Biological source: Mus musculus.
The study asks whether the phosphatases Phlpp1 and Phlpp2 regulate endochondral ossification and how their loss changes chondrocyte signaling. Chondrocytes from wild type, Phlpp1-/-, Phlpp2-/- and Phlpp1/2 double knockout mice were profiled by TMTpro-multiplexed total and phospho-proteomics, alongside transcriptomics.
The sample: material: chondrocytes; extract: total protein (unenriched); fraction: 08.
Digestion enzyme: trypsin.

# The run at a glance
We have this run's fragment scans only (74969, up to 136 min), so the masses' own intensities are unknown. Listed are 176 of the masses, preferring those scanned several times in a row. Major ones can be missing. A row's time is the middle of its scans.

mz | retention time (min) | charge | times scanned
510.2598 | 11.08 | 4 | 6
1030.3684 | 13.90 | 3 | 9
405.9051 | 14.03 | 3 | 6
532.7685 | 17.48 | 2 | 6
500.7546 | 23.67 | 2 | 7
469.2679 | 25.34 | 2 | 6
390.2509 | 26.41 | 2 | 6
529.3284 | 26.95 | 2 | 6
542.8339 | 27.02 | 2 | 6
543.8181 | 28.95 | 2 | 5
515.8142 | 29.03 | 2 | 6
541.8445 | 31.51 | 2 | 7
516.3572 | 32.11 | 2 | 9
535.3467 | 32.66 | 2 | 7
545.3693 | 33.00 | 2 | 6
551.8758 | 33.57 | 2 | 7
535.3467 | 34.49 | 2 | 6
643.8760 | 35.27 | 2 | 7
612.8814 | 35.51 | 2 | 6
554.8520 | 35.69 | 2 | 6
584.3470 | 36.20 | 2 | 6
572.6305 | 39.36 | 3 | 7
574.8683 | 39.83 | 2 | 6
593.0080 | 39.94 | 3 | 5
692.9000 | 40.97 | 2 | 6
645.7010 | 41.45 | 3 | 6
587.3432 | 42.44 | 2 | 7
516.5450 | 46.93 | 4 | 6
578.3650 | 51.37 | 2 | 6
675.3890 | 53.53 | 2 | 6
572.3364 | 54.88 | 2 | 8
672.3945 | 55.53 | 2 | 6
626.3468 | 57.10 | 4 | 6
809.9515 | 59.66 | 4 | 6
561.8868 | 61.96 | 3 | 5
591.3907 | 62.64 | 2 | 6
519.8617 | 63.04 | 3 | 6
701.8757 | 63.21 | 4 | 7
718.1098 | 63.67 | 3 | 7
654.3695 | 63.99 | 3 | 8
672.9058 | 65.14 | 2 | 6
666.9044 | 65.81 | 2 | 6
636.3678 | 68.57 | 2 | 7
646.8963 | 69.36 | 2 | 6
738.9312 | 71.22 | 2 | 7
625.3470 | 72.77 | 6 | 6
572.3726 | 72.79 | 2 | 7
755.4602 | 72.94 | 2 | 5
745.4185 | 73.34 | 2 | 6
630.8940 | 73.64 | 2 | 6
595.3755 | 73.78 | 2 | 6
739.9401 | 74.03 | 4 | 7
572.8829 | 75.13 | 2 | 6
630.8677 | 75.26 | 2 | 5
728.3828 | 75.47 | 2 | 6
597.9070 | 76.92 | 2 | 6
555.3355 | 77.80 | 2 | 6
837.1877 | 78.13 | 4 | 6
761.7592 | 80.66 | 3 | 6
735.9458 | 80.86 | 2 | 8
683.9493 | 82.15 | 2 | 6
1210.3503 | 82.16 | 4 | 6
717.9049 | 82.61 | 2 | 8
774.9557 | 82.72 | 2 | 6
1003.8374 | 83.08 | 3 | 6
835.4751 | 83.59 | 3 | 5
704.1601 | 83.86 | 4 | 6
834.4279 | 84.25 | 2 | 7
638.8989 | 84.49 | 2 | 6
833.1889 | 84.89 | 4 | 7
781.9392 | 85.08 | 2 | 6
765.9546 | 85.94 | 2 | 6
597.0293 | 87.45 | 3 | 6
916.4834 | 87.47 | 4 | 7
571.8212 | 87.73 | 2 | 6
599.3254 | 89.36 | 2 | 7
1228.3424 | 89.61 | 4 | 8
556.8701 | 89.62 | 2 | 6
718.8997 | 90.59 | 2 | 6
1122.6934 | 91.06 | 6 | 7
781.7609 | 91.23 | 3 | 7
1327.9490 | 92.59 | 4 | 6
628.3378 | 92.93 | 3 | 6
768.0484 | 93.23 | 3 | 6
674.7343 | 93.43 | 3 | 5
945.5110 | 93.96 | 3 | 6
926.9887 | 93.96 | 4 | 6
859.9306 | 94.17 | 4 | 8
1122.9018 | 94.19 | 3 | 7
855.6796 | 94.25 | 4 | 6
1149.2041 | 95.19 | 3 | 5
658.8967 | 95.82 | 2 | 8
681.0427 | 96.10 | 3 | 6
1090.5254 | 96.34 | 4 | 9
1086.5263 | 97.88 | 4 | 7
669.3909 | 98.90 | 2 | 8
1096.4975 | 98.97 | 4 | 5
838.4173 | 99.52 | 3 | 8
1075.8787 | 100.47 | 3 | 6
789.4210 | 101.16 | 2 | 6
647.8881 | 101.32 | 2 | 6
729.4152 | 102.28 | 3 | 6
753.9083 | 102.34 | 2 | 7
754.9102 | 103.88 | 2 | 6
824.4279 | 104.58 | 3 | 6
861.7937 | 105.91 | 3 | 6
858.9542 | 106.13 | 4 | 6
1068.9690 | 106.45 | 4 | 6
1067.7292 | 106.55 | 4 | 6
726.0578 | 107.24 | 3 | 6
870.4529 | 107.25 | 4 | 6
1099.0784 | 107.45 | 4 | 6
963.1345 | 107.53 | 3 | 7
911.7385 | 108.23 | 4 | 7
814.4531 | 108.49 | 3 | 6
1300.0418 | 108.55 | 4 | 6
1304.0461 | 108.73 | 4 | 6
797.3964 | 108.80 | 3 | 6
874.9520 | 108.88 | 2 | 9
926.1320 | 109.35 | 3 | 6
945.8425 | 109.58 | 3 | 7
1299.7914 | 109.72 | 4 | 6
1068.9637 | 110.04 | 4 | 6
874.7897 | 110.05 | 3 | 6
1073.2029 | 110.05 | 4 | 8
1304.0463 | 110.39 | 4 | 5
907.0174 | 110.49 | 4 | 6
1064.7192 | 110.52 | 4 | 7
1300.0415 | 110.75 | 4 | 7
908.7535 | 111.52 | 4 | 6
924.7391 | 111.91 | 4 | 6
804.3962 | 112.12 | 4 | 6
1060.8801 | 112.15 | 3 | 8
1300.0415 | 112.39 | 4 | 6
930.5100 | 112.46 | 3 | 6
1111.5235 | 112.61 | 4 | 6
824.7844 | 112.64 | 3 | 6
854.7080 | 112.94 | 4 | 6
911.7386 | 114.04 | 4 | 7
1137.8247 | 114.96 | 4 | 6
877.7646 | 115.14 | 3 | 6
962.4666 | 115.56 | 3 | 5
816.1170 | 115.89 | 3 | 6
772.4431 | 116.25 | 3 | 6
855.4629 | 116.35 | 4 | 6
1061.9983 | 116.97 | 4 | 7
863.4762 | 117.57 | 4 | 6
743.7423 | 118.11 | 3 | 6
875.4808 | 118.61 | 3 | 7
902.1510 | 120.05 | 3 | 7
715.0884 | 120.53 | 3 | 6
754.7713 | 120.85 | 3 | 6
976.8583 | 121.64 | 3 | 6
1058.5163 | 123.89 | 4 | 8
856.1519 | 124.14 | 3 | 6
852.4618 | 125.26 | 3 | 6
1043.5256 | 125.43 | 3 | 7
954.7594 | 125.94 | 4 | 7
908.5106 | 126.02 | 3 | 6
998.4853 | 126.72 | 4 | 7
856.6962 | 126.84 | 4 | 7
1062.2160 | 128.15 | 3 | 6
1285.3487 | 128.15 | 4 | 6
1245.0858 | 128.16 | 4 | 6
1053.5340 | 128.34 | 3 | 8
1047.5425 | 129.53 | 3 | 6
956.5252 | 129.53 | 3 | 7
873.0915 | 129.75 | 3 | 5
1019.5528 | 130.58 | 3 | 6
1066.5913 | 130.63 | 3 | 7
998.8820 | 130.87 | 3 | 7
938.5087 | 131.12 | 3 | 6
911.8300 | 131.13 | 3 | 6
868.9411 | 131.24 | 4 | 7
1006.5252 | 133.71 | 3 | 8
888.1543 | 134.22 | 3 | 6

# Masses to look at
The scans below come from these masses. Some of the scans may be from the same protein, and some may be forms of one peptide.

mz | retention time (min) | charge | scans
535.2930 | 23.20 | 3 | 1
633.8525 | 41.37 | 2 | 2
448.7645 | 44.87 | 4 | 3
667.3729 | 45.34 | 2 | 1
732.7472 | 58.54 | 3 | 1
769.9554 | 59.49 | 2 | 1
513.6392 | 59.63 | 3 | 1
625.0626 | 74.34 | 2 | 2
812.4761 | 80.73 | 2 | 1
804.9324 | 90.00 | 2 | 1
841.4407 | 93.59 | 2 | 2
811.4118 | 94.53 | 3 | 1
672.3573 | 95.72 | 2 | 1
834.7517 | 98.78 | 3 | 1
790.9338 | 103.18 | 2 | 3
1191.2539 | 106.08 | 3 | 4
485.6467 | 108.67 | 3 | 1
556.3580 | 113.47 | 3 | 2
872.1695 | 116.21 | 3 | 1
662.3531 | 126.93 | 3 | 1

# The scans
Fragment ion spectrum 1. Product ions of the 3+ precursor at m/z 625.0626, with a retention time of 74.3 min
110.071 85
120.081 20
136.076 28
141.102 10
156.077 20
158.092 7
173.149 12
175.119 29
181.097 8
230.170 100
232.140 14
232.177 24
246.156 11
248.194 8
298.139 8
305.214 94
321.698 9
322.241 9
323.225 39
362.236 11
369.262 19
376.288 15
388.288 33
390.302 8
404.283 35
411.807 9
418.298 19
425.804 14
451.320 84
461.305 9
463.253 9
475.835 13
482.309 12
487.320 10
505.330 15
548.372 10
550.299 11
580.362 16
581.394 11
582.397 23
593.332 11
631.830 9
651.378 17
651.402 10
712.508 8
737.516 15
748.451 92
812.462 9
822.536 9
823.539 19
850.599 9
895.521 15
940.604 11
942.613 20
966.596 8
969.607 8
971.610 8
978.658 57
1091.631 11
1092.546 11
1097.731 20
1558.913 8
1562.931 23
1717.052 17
Fragment ions:
120.081  immonium F
298.139  internal-PAE
305.214  intact tag
369.262  b1++
425.804  b2++
451.320  y1+
580.362  y2+
651.402  y3+
737.516  b1+
748.451  y4+
850.599  b2+
895.521  y5+
978.658  b3+
Peptide candidates:
1. (tmtpro)-K(tmtpro)LQFPAEK(tmtpro) (99%)
Source protein: Deoxynucleotidyltransferase terminal-interacting protein 2 (Dnttip2, Q8R2M2)

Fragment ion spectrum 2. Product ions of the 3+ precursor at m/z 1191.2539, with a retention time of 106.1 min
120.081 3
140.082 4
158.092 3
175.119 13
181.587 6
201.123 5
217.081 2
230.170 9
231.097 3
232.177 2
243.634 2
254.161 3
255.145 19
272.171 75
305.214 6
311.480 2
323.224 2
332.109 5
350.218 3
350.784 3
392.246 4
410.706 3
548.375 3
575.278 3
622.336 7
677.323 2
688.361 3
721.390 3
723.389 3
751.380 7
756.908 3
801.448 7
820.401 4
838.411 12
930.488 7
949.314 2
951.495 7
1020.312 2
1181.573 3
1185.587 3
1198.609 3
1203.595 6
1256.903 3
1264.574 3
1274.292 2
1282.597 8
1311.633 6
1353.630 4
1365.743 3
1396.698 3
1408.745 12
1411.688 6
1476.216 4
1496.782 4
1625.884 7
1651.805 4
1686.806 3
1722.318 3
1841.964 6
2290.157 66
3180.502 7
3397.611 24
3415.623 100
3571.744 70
Fragment ions:
120.081  immonium F
158.092  y1-NH3+
175.119  y1+
201.123  internal-SL
217.081  internal-ES
231.097  internal-TE
254.161  y2-H2O+
255.145  y2-NH3+
272.171  y2+
305.214  intact tag
332.109  internal-SED
392.246  b1+
575.278  y5+
622.336  b3+
688.361  y6+
723.389  a4+
751.380  b4+
756.908  y13++
801.448  y7+
820.401  b5-H2O+
838.411  b5+
930.488  y8+
951.495  b6+
1185.587  parent-NH3+++
1198.609  y10-NH3+
1264.574  b9-H2O+
1282.597  b9+
1353.630  b10+
1408.745  y12-NH3+
1625.884  y14+
1841.964  y16+
2290.157  y20+
3180.502  y28+
3397.611  b28+
3571.744  parent+
Peptide candidates:
1. (tmtpro)-STEESLSEDAFTESELSPIREELLSSEPR (99%)
Source protein: Oxidation resistance protein 1 (Oxr1, Q4KMM3)

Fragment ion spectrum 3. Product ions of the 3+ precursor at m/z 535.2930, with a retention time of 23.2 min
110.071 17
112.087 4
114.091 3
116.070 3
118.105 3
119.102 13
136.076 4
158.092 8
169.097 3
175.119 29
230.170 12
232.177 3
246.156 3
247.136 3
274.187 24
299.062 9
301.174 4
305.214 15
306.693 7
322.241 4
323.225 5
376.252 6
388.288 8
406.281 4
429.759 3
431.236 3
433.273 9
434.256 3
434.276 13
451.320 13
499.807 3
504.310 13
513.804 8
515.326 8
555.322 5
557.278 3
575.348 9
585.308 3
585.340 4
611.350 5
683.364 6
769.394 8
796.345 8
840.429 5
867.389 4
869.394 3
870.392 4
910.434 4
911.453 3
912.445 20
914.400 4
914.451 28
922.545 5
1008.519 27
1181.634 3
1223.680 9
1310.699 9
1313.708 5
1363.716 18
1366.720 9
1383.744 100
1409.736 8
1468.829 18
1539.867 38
Fragment ions:
112.087  immonium R-NH3
158.092  y1-NH3+
175.119  y1+
246.156  y2+
305.214  intact tag
306.693  b3-NH3++
376.252  b1+
429.759  b6++
431.236  y4+
513.804  b8++
515.326  b2-NH3+
585.308  y6-CH4SO+
769.394  y8-CH4SO+
840.429  y9-CH4SO+
1008.519  y11-CH4SO+
1223.680  b10-CH4SO+
Peptide candidates:
1. (tmtpro)-ARPAASPAM(ox)NAAR (90%)
Source protein: Phosphoribosyl pyrophosphate synthetase-associated protein 1 (Prpsap1, B1AT82)

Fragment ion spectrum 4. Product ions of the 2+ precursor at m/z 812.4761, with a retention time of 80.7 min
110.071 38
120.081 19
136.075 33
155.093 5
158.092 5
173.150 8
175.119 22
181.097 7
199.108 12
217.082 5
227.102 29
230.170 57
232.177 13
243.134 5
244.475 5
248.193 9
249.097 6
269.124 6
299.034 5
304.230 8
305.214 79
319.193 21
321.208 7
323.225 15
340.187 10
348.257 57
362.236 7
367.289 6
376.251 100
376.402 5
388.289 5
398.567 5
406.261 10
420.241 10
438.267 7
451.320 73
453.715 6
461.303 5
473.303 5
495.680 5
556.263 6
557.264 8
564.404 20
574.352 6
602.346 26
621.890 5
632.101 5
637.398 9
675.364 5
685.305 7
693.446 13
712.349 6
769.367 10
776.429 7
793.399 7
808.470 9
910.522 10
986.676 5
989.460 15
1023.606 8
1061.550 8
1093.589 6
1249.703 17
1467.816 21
Fragment ions:
305.214  intact tag
340.187  internal-PEL
348.257  a1+
376.251  b1+
451.320  y1+
473.303  b2+
556.263  internal-PELTD
564.404  y2+
574.352  a3+
602.346  b3+
685.305  internal-PELTDE
693.446  y3+
808.470  y4+
Peptide candidates:
1. (tmtpro)-APELTDELK(tmtpro) (99%)
Source protein: Deoxynucleotidyltransferase terminal-interacting protein 2 (Dnttip2, Q8R2M2)

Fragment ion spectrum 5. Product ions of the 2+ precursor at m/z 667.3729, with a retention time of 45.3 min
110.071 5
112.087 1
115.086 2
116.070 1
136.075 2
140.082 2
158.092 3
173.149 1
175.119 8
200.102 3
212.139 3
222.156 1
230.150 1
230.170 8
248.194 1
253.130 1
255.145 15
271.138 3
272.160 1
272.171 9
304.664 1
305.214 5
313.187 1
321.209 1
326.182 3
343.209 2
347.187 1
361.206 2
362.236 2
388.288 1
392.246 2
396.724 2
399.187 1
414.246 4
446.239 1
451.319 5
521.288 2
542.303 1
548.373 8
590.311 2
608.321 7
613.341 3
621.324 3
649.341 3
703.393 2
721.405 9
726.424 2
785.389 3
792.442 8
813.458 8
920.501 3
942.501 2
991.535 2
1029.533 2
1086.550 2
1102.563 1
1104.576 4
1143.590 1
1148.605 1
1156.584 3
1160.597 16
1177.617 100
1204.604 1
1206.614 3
Fragment ions:
112.087  immonium R-NH3
158.092  y1-NH3+
175.119  y1+
255.145  y2-NH3+
271.138  internal-AQA
272.160  internal-SLA
272.171  y2+
305.214  intact tag
313.187  internal-LAQ
326.182  y3-NH3+
343.209  y3+
392.246  b1+
414.246  y4+
521.288  b2+
542.303  y5+
590.311  b3-H2O+
608.321  b3+
613.341  y6+
703.393  b4-H2O+
721.405  b4+
726.424  y7+
792.442  b5+
813.458  y8+
920.501  b6+
942.501  y9+
991.535  b7+
Peptide candidates:
1. (tmtpro)-SESLAQAAPR (99%)
Source protein: ATP-dependent RNA helicase DDX24 (Ddx24, Q9ESV0)

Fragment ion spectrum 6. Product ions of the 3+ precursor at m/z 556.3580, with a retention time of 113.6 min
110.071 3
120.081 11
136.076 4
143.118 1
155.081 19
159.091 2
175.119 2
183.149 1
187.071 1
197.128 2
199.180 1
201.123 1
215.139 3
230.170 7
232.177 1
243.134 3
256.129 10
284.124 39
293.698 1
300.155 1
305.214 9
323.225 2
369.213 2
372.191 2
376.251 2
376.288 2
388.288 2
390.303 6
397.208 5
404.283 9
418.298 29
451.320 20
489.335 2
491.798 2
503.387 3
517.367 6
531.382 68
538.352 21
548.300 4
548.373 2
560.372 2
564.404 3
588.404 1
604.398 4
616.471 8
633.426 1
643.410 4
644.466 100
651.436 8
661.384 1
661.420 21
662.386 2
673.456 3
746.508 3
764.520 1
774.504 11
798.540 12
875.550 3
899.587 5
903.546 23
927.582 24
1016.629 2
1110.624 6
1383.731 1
Fragment ions:
300.155  internal-GLE
305.214  intact tag
376.288  a1+
404.283  b1+
451.320  y1+
517.367  b2+
538.352  y2+
604.398  b3+
633.426  y3-H2O+
643.410  b4-H2O+
651.436  y3+
661.420  b4+
746.508  y4-H2O+
764.520  y4+
774.504  b5+
875.550  y5-H2O+
903.546  b6+
1016.629  b7+
Peptide candidates:
1. (tmtpro)-VLSGLEILSK(tmtpro) (99%)
Source protein: Phosphatidylinositol 3,4,5-trisphosphate 5-phosphatase 2 (Inppl1, Q6P549)

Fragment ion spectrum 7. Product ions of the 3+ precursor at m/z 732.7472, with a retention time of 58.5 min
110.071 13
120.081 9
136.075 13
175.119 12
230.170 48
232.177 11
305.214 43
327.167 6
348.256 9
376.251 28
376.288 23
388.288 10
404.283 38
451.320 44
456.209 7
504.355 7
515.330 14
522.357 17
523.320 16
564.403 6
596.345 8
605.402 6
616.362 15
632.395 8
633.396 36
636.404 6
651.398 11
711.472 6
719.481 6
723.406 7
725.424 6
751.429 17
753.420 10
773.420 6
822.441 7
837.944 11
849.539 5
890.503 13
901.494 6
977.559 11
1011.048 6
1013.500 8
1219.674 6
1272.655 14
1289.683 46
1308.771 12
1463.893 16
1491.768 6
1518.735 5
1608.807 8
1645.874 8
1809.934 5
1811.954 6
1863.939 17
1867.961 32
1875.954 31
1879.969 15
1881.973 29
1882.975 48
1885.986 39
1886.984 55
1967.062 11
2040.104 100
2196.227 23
Fragment ions:
120.081  immonium F
305.214  intact tag
327.167  internal-QPT
348.256  a1+
376.251  b1+
451.320  y1+
456.209  internal-PTQE
522.357  y2+
523.320  b2+
636.404  b3+
651.398  y3+
723.406  y10++
751.429  b4+
773.420  b11++
837.944  b12++
890.503  b5-NH3+
977.559  y6+
1219.674  b8+
2196.227  parent+
Peptide candidates:
1. (tmtpro)-AFLDRPSQPTQEAK(tmtpro) (99%)
Source protein: Thioredoxin-interacting protein (Txnip, Q8BG60)

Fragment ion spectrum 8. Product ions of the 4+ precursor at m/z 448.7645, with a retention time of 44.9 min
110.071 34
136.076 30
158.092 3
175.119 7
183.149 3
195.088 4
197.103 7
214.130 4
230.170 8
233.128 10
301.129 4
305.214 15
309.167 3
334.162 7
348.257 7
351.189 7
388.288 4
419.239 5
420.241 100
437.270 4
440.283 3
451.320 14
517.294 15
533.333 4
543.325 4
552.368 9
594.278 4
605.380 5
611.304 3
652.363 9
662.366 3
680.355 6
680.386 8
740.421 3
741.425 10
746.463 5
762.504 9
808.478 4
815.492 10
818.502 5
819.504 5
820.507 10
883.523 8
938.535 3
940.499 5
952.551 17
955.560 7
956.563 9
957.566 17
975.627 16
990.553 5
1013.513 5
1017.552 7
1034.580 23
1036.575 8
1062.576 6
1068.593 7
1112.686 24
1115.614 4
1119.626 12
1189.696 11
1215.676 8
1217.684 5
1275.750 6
Fragment ions:
110.071  immonium H
136.076  immonium Y
195.088  internal-HG
214.130  internal-GR
301.129  internal-YH
305.214  intact tag
351.189  internal-HGR
420.241  b1+
451.320  y1+
517.294  b2+
552.368  y2+
611.304  internal-PYHGR
652.363  a3+
662.366  b9-H2O++
680.355  b3+
762.504  y4+
975.627  y6+
1013.513  b6-NH3+
1112.686  y7+
1275.750  y8+
Peptide candidates:
1. (tmtpro)-DPYHGRPLTK(tmtpro) (99%)
Source protein: Procollagen galactosyltransferase 1 (Colgalt1, Q8K297)

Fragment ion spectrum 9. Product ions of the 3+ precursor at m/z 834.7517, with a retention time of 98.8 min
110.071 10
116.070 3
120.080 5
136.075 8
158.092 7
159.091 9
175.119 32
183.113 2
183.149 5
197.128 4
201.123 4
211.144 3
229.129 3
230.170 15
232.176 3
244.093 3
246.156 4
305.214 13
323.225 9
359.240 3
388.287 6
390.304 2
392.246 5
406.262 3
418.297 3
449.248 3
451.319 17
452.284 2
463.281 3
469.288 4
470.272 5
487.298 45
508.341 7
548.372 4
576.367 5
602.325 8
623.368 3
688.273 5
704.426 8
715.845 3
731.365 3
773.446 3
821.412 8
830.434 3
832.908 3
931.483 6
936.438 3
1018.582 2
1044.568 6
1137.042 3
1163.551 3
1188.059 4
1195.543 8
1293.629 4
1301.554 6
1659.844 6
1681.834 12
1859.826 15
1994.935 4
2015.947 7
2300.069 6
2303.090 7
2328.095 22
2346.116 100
Fragment ions:
158.092  y1-NH3+
159.091  immonium W
175.119  y1+
229.129  y2-NH3+
246.156  y2+
305.214  intact tag
359.240  y3+
469.288  y4-H2O+
470.272  y4-NH3+
487.298  y4+
602.325  y5+
731.365  y6+
821.412  b4+
830.434  y7+
832.908  y15-NH3++
931.483  y8+
1044.568  y9+
1681.834  y15+
1994.935  y18-NH3+
2015.947  b15+
Peptide candidates:
1. (tmtpro)-WNTDNTLGTEITVEDQLAR + a sodium ion in place of a proton (+21.982 Da) (site open) (90%)
Source protein: Non-selective voltage-gated ion channel VDAC1 (Vdac1, Q60932)

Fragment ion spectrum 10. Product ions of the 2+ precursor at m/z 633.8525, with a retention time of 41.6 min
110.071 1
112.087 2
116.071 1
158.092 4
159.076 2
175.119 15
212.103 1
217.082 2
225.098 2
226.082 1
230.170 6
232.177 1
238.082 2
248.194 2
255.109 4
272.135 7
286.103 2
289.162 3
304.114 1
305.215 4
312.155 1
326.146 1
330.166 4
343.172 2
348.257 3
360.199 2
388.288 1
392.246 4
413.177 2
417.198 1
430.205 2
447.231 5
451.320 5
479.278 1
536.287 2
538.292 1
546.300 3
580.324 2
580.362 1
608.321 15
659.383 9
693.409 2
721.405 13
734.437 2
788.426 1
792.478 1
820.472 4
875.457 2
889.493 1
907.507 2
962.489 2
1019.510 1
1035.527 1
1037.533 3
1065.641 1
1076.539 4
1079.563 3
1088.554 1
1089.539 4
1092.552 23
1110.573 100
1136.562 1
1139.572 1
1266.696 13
Fragment ions:
112.087  immonium R-NH3
158.092  y1-NH3+
175.119  y1+
272.135  y2-NH3+
289.162  y2+
305.215  intact tag
312.155  internal-SEL-H2O
330.166  internal-SEL
343.172  y3-NH3+
360.199  y3+
392.246  b1+
430.205  y4-NH3+
447.231  y4+
479.278  b2+
546.300  y5+
580.324  a3+
608.321  b3+
659.383  y6+
693.409  a4+
721.405  b4+
788.426  y7+
792.478  a5+
820.472  b5+
875.457  y8+
889.493  b6-H2O+
907.507  b6+
1266.696  parent+
Peptide candidates:
1. (tmtpro)-SSELVSANR (99%)
Source protein: Antithrombin-III (SERPINC1, P41361, Bos taurus), a common contaminant

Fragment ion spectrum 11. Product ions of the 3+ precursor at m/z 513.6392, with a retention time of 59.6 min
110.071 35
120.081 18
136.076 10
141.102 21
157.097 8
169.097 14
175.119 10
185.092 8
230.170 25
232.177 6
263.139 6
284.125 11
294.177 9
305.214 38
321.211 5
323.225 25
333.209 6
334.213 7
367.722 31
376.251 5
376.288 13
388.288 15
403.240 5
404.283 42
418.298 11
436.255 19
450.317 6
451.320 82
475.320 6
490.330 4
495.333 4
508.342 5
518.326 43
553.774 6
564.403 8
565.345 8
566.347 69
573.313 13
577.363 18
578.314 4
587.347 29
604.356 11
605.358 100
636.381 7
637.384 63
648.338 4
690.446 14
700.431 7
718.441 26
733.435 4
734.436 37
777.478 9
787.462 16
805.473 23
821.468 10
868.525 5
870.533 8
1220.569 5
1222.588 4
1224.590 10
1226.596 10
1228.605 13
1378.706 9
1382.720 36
Fragment ions:
141.102  internal-PA-CO
157.097  internal-SP-CO
169.097  internal-PA
185.092  internal-SP
284.125  internal-PAD
305.214  intact tag
367.722  y4++
376.288  a1+
404.283  b1+
451.320  y1+
490.330  a2+
518.326  b2+
566.347  y2+
577.363  a3+
587.347  b3-H2O+
605.358  b3+
637.384  y3+
690.446  a4+
700.431  b4-H2O+
718.441  b4+
734.436  y4+
777.478  a5+
787.462  b5-H2O+
805.473  b5+
821.468  y5+
Peptide candidates:
1. (tmtpro)-VNSLSPADK(tmtpro) (99%)
Source protein: Presequence protease, mitochondrial (Pitrm1, Q8K411)

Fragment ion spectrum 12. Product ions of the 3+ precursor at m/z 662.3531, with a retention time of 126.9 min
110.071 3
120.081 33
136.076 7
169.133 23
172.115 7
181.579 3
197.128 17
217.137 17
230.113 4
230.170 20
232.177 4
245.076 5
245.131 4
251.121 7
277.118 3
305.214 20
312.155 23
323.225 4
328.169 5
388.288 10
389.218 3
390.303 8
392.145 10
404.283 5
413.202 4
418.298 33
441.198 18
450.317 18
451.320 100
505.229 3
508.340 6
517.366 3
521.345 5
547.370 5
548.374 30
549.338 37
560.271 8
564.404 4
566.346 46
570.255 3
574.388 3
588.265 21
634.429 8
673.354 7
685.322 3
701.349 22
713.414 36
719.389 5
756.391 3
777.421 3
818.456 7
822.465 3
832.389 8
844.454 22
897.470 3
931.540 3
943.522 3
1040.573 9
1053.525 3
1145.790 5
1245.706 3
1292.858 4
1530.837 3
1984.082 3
Fragment ions:
120.081  immonium F
217.137  a2+
245.131  b2+
305.214  intact tag
312.155  internal-PVD
328.169  internal-PVM
392.145  internal-DEF
441.198  internal-PVDE
451.320  y1+
505.229  internal-DEFL
566.346  y2+
588.265  internal-PVDEF
685.322  b6+
701.349  internal-PVDEFL
713.414  y3+
832.389  b7+
844.454  y4+
943.522  y5+
1040.573  y6+
Peptide candidates:
1. MLPVDEFLPVMFDK(tmtpro) (99%)
Source protein: Procollagen galactosyltransferase 1 (Colgalt1, Q8K297)

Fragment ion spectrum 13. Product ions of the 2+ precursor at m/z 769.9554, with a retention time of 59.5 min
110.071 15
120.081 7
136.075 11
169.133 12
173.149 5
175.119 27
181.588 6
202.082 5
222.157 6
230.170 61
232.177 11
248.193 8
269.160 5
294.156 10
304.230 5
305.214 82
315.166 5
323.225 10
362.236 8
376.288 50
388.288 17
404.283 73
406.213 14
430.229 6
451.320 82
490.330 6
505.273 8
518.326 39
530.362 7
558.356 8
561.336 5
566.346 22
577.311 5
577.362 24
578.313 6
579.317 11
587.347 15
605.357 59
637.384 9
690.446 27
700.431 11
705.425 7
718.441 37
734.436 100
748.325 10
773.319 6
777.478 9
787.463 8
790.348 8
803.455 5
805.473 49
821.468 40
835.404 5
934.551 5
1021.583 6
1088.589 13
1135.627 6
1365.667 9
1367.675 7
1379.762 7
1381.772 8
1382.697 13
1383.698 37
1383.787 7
The same neutral mass as scan 11, in a different charge state and at about the same time. The peaks in common include that scan's b3+, b4+, b5+, y1+, y2+, y3+, y4+ and y5+.
Fragment ions:
202.082  internal-NS
305.214  intact tag
315.166  internal-NSL
376.288  a1+
404.283  b1+
451.320  y1+
490.330  a2+
518.326  b2+
566.346  y2+
577.362  a3+
587.347  b3-H2O+
605.357  b3+
637.384  y3+
690.446  a4+
700.431  b4-H2O+
718.441  b4+
734.436  y4+
777.478  a5+
787.463  b5-H2O+
803.455  y5-H2O+
805.473  b5+
821.468  y5+
934.551  y6+
1021.583  y7+
1088.589  b8+
1135.627  y8+
Peptide candidates:
1. (tmtpro)-VNSLSPADK(tmtpro) (99%)
Source protein: Presequence protease, mitochondrial (Pitrm1, Q8K411)

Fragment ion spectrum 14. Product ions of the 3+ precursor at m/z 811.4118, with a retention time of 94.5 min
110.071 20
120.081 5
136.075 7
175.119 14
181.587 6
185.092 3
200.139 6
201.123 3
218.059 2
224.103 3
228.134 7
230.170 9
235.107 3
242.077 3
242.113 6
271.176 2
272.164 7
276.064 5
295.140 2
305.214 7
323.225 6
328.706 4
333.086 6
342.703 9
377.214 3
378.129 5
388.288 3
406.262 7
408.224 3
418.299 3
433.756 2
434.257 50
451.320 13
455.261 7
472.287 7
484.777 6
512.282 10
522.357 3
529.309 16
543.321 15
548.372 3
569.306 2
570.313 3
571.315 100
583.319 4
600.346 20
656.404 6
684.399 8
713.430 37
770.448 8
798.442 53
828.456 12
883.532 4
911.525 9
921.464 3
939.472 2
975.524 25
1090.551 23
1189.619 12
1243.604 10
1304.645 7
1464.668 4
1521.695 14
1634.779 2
Fragment ions:
110.071  immonium H
120.081  immonium F
175.119  y1+
185.092  internal-PS
201.123  internal-SI
218.059  internal-GC(cam)
224.103  internal-GPS-H2O
228.134  y4-NH3++
242.113  internal-GPS
271.176  y2-NH3+
276.064  internal-C(cam)D
305.214  intact tag
333.086  internal-GC(cam)D
342.703  b3++
378.129  internal-DFD
406.262  a1+
434.257  b1+
455.261  y4-NH3+
472.287  y4+
484.777  b6++
512.282  y5-NH3+
529.309  y5+
543.321  a2+
571.315  b2+
583.319  y6-NH3+
600.346  y6+
656.404  a3+
684.399  b3+
713.430  y7+
770.448  a4+
798.442  b4+
828.456  y8+
883.532  a5+
911.525  b5+
975.524  y9+
1090.551  y10+
1189.619  y11+
1243.604  b8+
1304.645  y12+
1464.668  y13+
1521.695  y14+
1634.779  y15+
Peptide candidates:
1. (tmtpro)-EHINLGC(cam)DVDFDIAGPSIR (99%)
Source protein: Non-selective voltage-gated ion channel VDAC1 (Vdac1, Q60932)

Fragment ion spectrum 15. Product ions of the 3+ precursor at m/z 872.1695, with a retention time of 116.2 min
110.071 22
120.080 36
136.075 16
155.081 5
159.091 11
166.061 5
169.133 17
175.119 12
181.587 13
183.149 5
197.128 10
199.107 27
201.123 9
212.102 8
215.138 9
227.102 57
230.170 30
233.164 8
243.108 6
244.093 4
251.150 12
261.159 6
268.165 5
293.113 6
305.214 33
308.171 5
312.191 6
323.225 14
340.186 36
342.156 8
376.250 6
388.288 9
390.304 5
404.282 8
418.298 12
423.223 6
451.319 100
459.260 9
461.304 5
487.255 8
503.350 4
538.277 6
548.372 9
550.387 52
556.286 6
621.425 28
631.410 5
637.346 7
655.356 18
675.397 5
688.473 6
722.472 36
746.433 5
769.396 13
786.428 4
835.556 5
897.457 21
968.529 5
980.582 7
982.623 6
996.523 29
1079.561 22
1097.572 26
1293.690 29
Fragment ions:
110.071  immonium H
120.080  immonium F
169.133  internal-PV-CO
197.128  internal-PV
199.107  internal-TP
201.123  internal-TV
215.138  internal-LT
227.102  internal-PE
233.164  internal-LF-CO
243.108  internal-NQ
251.150  b2+
261.159  internal-LF
305.214  intact tag
308.171  b3+
340.186  internal-PEL
342.156  internal-HGF
423.223  internal-PVPE
451.319  y1+
487.255  internal-PELF
538.277  b5-H2O+
550.387  y2+
556.286  b5+
621.425  y3+
637.346  b6-H2O+
655.356  b6+
722.472  y4+
769.396  b7+
835.556  y5+
897.457  b8+
968.529  a9+
980.582  y15++
982.623  y6+
996.523  b9+
1079.561  b10-H2O+
1097.572  b10+
1293.690  b12+
Peptide candidates:
1. IHGFTVNQVTPVPELFLTAVK(tmtpro) (99%)
Source protein: Presequence protease, mitochondrial (Pitrm1, Q8K411)

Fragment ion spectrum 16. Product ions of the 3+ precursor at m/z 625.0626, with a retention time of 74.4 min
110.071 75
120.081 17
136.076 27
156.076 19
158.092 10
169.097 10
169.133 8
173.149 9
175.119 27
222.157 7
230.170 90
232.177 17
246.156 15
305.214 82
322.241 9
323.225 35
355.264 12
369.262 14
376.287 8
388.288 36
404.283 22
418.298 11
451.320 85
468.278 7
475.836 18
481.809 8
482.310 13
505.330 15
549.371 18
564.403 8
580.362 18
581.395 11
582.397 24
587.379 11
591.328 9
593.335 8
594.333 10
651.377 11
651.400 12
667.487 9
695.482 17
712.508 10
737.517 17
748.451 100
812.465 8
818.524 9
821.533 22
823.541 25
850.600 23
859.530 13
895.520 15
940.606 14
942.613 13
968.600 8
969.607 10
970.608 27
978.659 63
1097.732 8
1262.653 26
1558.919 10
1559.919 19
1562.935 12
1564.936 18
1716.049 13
The same precursor as scan 1 and at about the same time. Recurring here: that scan's b1++, b2+, b3+, y1+, y2+, y3+, y4+ and y5+.
Fragment ions:
120.081  immonium F
305.214  intact tag
369.262  b1++
451.320  y1+
580.362  y2+
651.400  y3+
737.517  b1+
748.451  y4+
850.600  b2+
895.520  y5+
978.659  b3+
Peptide candidates:
1. (tmtpro)-K(tmtpro)LQFPAEK(tmtpro) (99%)
Source protein: Deoxynucleotidyltransferase terminal-interacting protein 2 (Dnttip2, Q8R2M2)

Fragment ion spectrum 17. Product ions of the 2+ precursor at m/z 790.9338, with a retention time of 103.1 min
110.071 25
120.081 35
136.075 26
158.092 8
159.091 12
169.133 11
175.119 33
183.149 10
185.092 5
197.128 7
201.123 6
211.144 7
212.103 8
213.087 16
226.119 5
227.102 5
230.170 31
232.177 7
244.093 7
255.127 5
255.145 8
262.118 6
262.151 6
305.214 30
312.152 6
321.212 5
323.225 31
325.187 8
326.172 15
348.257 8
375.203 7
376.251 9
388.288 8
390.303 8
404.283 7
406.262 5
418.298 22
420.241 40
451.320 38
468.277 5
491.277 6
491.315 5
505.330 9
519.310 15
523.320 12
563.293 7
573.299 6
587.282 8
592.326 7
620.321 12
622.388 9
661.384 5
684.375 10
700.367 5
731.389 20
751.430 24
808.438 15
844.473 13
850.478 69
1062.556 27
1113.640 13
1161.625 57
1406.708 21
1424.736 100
Fragment ions:
120.081  immonium F
158.092  y1-NH3+
175.119  y1+
262.151  y2+
305.214  intact tag
326.172  internal-PDL
375.203  internal-LFN
420.241  b1+
491.315  a2+
519.310  b2+
573.299  y5-NH3+
587.282  internal-PDLFN
700.367  internal-PDLFNI
731.389  b4+
844.473  b5+
850.478  y7+
1062.556  y9+
1161.625  y10+
Peptide candidates:
1. (tmtpro)-DVPDLFNITSR (99%)
Source protein: Interleukin-17 receptor A (Il17ra, Q60943)

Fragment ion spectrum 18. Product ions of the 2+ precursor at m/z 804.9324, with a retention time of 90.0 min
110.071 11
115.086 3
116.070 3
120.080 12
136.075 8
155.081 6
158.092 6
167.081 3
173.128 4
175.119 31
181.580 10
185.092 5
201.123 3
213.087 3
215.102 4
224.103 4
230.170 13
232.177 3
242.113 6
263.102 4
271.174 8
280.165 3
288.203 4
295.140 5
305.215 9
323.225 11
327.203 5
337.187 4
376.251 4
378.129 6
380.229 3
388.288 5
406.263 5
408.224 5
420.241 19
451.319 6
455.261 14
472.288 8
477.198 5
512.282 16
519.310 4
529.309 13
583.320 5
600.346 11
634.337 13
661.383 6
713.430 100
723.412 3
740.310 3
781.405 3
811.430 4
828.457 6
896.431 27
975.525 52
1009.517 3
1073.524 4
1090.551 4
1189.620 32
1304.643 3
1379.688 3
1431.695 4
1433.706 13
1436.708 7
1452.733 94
Compared with scan 14, the neutral mass is about 823.36 Da lighter. Shared peaks include that scan's y4+, y5+, y6+, y7+, y8+, y9+, y10+ and y11+. Shifted by that mass: that scan's b8+ to 420.241 (b1+ here).
Fragment ions:
120.080  immonium F
155.081  internal-GP
158.092  y1-NH3+
167.081  internal-PS-H2O
173.128  internal-SI-CO
175.119  y1+
185.092  internal-PS
201.123  internal-SI
215.102  internal-VD
224.103  internal-GPS-H2O
242.113  internal-GPS
263.102  internal-DF
271.174  y2-NH3+
288.203  y2+
305.215  intact tag
378.129  internal-DFD
420.241  b1+
455.261  y4-NH3+
472.288  y4+
477.198  internal-VDFD
512.282  y5-NH3+
519.310  b2+
529.309  y5+
583.320  y6-NH3+
600.346  y6+
634.337  b3+
713.430  y7+
781.405  b4+
811.430  y8-NH3+
828.457  y8+
896.431  b5+
975.525  y9+
1009.517  b6+
1073.524  y10-NH3+
1090.551  y10+
1189.620  y11+
Peptide candidates:
1. (tmtpro)-DVDFDIAGPSIR (99%)
Source protein: Non-selective voltage-gated ion channel VDAC1 (Vdac1, Q60932)

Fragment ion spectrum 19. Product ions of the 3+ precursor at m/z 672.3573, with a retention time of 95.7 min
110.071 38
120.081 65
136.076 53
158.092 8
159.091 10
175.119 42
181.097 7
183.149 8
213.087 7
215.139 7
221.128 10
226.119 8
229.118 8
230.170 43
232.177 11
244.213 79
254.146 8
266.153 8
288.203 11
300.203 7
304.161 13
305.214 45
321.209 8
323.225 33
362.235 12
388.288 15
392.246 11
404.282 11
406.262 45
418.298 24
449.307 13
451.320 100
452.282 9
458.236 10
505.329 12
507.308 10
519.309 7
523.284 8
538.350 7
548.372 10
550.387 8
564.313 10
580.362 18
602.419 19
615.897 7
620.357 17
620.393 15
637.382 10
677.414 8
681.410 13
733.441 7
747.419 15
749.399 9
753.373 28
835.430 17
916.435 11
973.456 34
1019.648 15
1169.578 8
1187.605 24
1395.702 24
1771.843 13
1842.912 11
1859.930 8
Fragment ions:
120.081  immonium F
136.076  immonium Y
159.091  immonium W
305.214  intact tag
451.320  y1+
523.284  b1+
580.362  y2+
681.410  y3+
753.373  b3+
916.435  b4+
973.456  b5+
1169.578  b7-H2O+
Peptide candidates:
1. (tmtpro)-W(diox)TEYGLTFTEK(tmtpro) (90%)
Source protein: Non-selective voltage-gated ion channel VDAC1 (Vdac1, Q60932)

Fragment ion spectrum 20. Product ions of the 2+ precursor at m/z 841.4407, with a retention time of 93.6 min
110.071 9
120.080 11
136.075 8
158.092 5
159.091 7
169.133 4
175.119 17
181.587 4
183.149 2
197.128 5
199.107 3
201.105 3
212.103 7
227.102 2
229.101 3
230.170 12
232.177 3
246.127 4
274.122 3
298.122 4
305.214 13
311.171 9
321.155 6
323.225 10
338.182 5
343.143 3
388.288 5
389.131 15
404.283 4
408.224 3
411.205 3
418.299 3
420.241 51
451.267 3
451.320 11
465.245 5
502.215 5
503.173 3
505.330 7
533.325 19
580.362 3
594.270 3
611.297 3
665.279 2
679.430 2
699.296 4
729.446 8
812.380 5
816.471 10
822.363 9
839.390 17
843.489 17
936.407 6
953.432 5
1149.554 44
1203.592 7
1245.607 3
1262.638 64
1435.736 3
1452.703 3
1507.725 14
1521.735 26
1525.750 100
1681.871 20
Fragment ions:
136.075  immonium Y
158.092  y1-NH3+
169.133  internal-PV-CO
175.119  y1+
197.128  internal-PV
201.105  internal-PM-CO
212.103  internal-NP
229.101  internal-PM
246.127  internal-C(cam)I-CO
274.122  internal-C(cam)I
305.214  intact tag
311.171  internal-PVN
321.155  y2-NH3+
338.182  y2+
343.143  internal-NPM
389.131  internal-PMC(cam)
408.224  internal-PVNP
420.241  b1+
451.267  y3+
502.215  internal-PMC(cam)I
503.173  internal-NPMC(cam)
505.330  a2+
533.325  b2+
594.270  y4-NH3+
611.297  y4+
665.279  internal-PMC(cam)IY
699.296  internal-PVNPMC(cam)
729.446  b4+
822.363  y6-NH3+
839.390  y6+
843.489  b5+
936.407  y7-NH3+
953.432  y7+
1149.554  y9+
1245.607  y10-NH3+
1262.638  y10+
1681.871  parent+
Peptide candidates:
1. (tmtpro)-DIPVNPMC(cam)IYR (99%)
Source protein: Antithrombin-III (SERPINC1, P41361, Bos taurus), a common contaminant

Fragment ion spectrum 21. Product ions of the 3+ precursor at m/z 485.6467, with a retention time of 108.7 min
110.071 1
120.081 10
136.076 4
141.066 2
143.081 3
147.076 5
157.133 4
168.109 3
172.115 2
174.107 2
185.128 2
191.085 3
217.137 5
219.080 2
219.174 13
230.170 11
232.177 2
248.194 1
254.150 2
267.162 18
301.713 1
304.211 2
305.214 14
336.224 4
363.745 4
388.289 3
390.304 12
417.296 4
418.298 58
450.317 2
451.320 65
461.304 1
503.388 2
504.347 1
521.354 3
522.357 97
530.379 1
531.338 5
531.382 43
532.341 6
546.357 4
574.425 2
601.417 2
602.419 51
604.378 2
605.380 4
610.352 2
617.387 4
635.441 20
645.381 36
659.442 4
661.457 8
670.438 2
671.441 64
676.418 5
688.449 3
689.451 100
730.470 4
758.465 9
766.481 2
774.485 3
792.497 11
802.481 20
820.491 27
Fragment ions:
157.133  internal-LA-CO
185.128  internal-LA
191.085  internal-SM-CO
219.080  internal-SM
305.214  intact tag
390.304  a1+
418.298  b1+
451.320  y1+
503.388  a2+
504.347  y2-H2O+
522.357  y2+
531.382  b2+
574.425  a3+
602.419  b3+
635.441  y3+
661.457  a4+
671.441  b4-H2O+
689.451  b4+
766.481  y4+
792.497  a5+
802.481  b5-H2O+
820.491  b5+
Peptide candidates:
1. (tmtpro)-LLASMLAK(tmtpro) (99%)
Source protein: Phosphoribosyl pyrophosphate synthetase-associated protein 1 (Prpsap1, B1AT82)

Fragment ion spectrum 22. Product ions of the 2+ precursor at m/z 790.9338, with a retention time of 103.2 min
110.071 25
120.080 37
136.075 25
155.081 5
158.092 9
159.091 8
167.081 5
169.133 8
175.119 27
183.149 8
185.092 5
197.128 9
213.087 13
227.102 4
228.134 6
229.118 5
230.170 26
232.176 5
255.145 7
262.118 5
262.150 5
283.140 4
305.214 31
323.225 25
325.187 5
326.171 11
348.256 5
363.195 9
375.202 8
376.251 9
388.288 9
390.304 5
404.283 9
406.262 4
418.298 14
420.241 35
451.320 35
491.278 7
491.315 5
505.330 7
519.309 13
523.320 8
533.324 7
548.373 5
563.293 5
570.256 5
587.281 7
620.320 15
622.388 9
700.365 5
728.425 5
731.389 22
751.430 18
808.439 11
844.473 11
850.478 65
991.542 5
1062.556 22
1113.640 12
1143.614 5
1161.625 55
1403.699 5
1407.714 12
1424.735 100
The same precursor as scan 17 and at about the same time. Recurring here: that scan's b2+, b4+, b5+, y1+, y2+, y7+, y9+ and y10+.
Fragment ions:
120.080  immonium F
158.092  y1-NH3+
175.119  y1+
262.150  y2+
305.214  intact tag
326.171  internal-PDL
363.195  y3+
375.202  internal-LFN
420.241  b1+
491.315  a2+
519.309  b2+
587.281  internal-PDLFN
700.365  internal-PDLFNI
731.389  b4+
844.473  b5+
850.478  y7+
991.542  b6+
1062.556  y9+
1143.614  y10-H2O+
1161.625  y10+
Peptide candidates:
1. (tmtpro)-DVPDLFNITSR (99%)
Source protein: Interleukin-17 receptor A (Il17ra, Q60943)

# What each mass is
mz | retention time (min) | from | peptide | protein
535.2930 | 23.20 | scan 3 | (tmtpro)-ARPAASPAM(ox)NAAR | Prpsap1
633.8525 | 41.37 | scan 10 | (tmtpro)-SSELVSANR | SERPINC1 of Bos taurus, a contaminant
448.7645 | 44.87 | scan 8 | (tmtpro)-DPYHGRPLTK(tmtpro) | Colgalt1
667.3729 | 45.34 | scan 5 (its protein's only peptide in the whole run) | (tmtpro)-SESLAQAAPR | Ddx24 (rests on one peptide)
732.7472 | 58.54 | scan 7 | (tmtpro)-AFLDRPSQPTQEAK(tmtpro) | Txnip
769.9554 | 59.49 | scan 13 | (tmtpro)-VNSLSPADK(tmtpro) | Pitrm1
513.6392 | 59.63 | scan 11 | (tmtpro)-VNSLSPADK(tmtpro) | Pitrm1
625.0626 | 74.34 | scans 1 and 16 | (tmtpro)-K(tmtpro)LQFPAEK(tmtpro) | Dnttip2
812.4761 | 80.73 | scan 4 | (tmtpro)-APELTDELK(tmtpro) | Dnttip2
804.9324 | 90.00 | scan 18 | (tmtpro)-DVDFDIAGPSIR | Vdac1
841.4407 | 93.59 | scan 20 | (tmtpro)-DIPVNPMC(cam)IYR | SERPINC1 of Bos taurus, a contaminant
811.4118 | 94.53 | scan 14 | (tmtpro)-EHINLGC(cam)DVDFDIAGPSIR | Vdac1
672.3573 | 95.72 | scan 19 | (tmtpro)-W(diox)TEYGLTFTEK(tmtpro) | Vdac1
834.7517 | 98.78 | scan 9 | (tmtpro)-WNTDNTLGTEITVEDQLAR with a sodium ion in place of a proton (+21.982 Da) (unlocalised) | Vdac1
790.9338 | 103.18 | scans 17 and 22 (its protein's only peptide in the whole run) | (tmtpro)-DVPDLFNITSR | Il17ra (rests on one peptide)
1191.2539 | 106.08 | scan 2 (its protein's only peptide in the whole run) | (tmtpro)-STEESLSEDAFTESELSPIREELLSSEPR | Oxr1 (rests on one peptide)
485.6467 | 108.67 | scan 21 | (tmtpro)-LLASMLAK(tmtpro) | Prpsap1
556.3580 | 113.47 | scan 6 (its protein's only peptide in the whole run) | (tmtpro)-VLSGLEILSK(tmtpro) | Inppl1 (rests on one peptide)
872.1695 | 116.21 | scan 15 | IHGFTVNQVTPVPELFLTAVK(tmtpro) | Pitrm1
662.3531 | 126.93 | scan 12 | MLPVDEFLPVMFDK(tmtpro) | Colgalt1

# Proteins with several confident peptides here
- Scans 1, 4 and 16: 2 peptides of Deoxynucleotidyltransferase terminal-interacting protein 2 (Dnttip2, Q8R2M2). These scans cover residues 199-206 and 652-660 of its 758 residues.
- Scans 3 and 21: 2 peptides of Phosphoribosyl pyrophosphate synthetase-associated protein 1 (Prpsap1, B1AT82). These scans cover residues 22-34 and 146-153 of its 385 residues.
- Scans 8 and 12: 2 peptides of Procollagen galactosyltransferase 1 (Colgalt1, Q8K297). These scans cover residues 393-402 and 513-526 of its 617 residues.
- Scans 9, 14, 18 and 19: 4 peptides of Non-selective voltage-gated ion channel VDAC1 (Vdac1, Q60932). These scans cover residues 77-106 and 134-152 of its 296 residues.
- Scans 10 and 20: 2 peptides of Antithrombin-III (SERPINC1, P41361, Bos taurus), a common contaminant. These scans cover residues 47-57 and 170-178 of its 465 residues.
- Scans 11, 13 and 15: 2 peptides of Presequence protease, mitochondrial (Pitrm1, Q8K411). These scans cover residues 46-66 and 526-534 of its 1036 residues.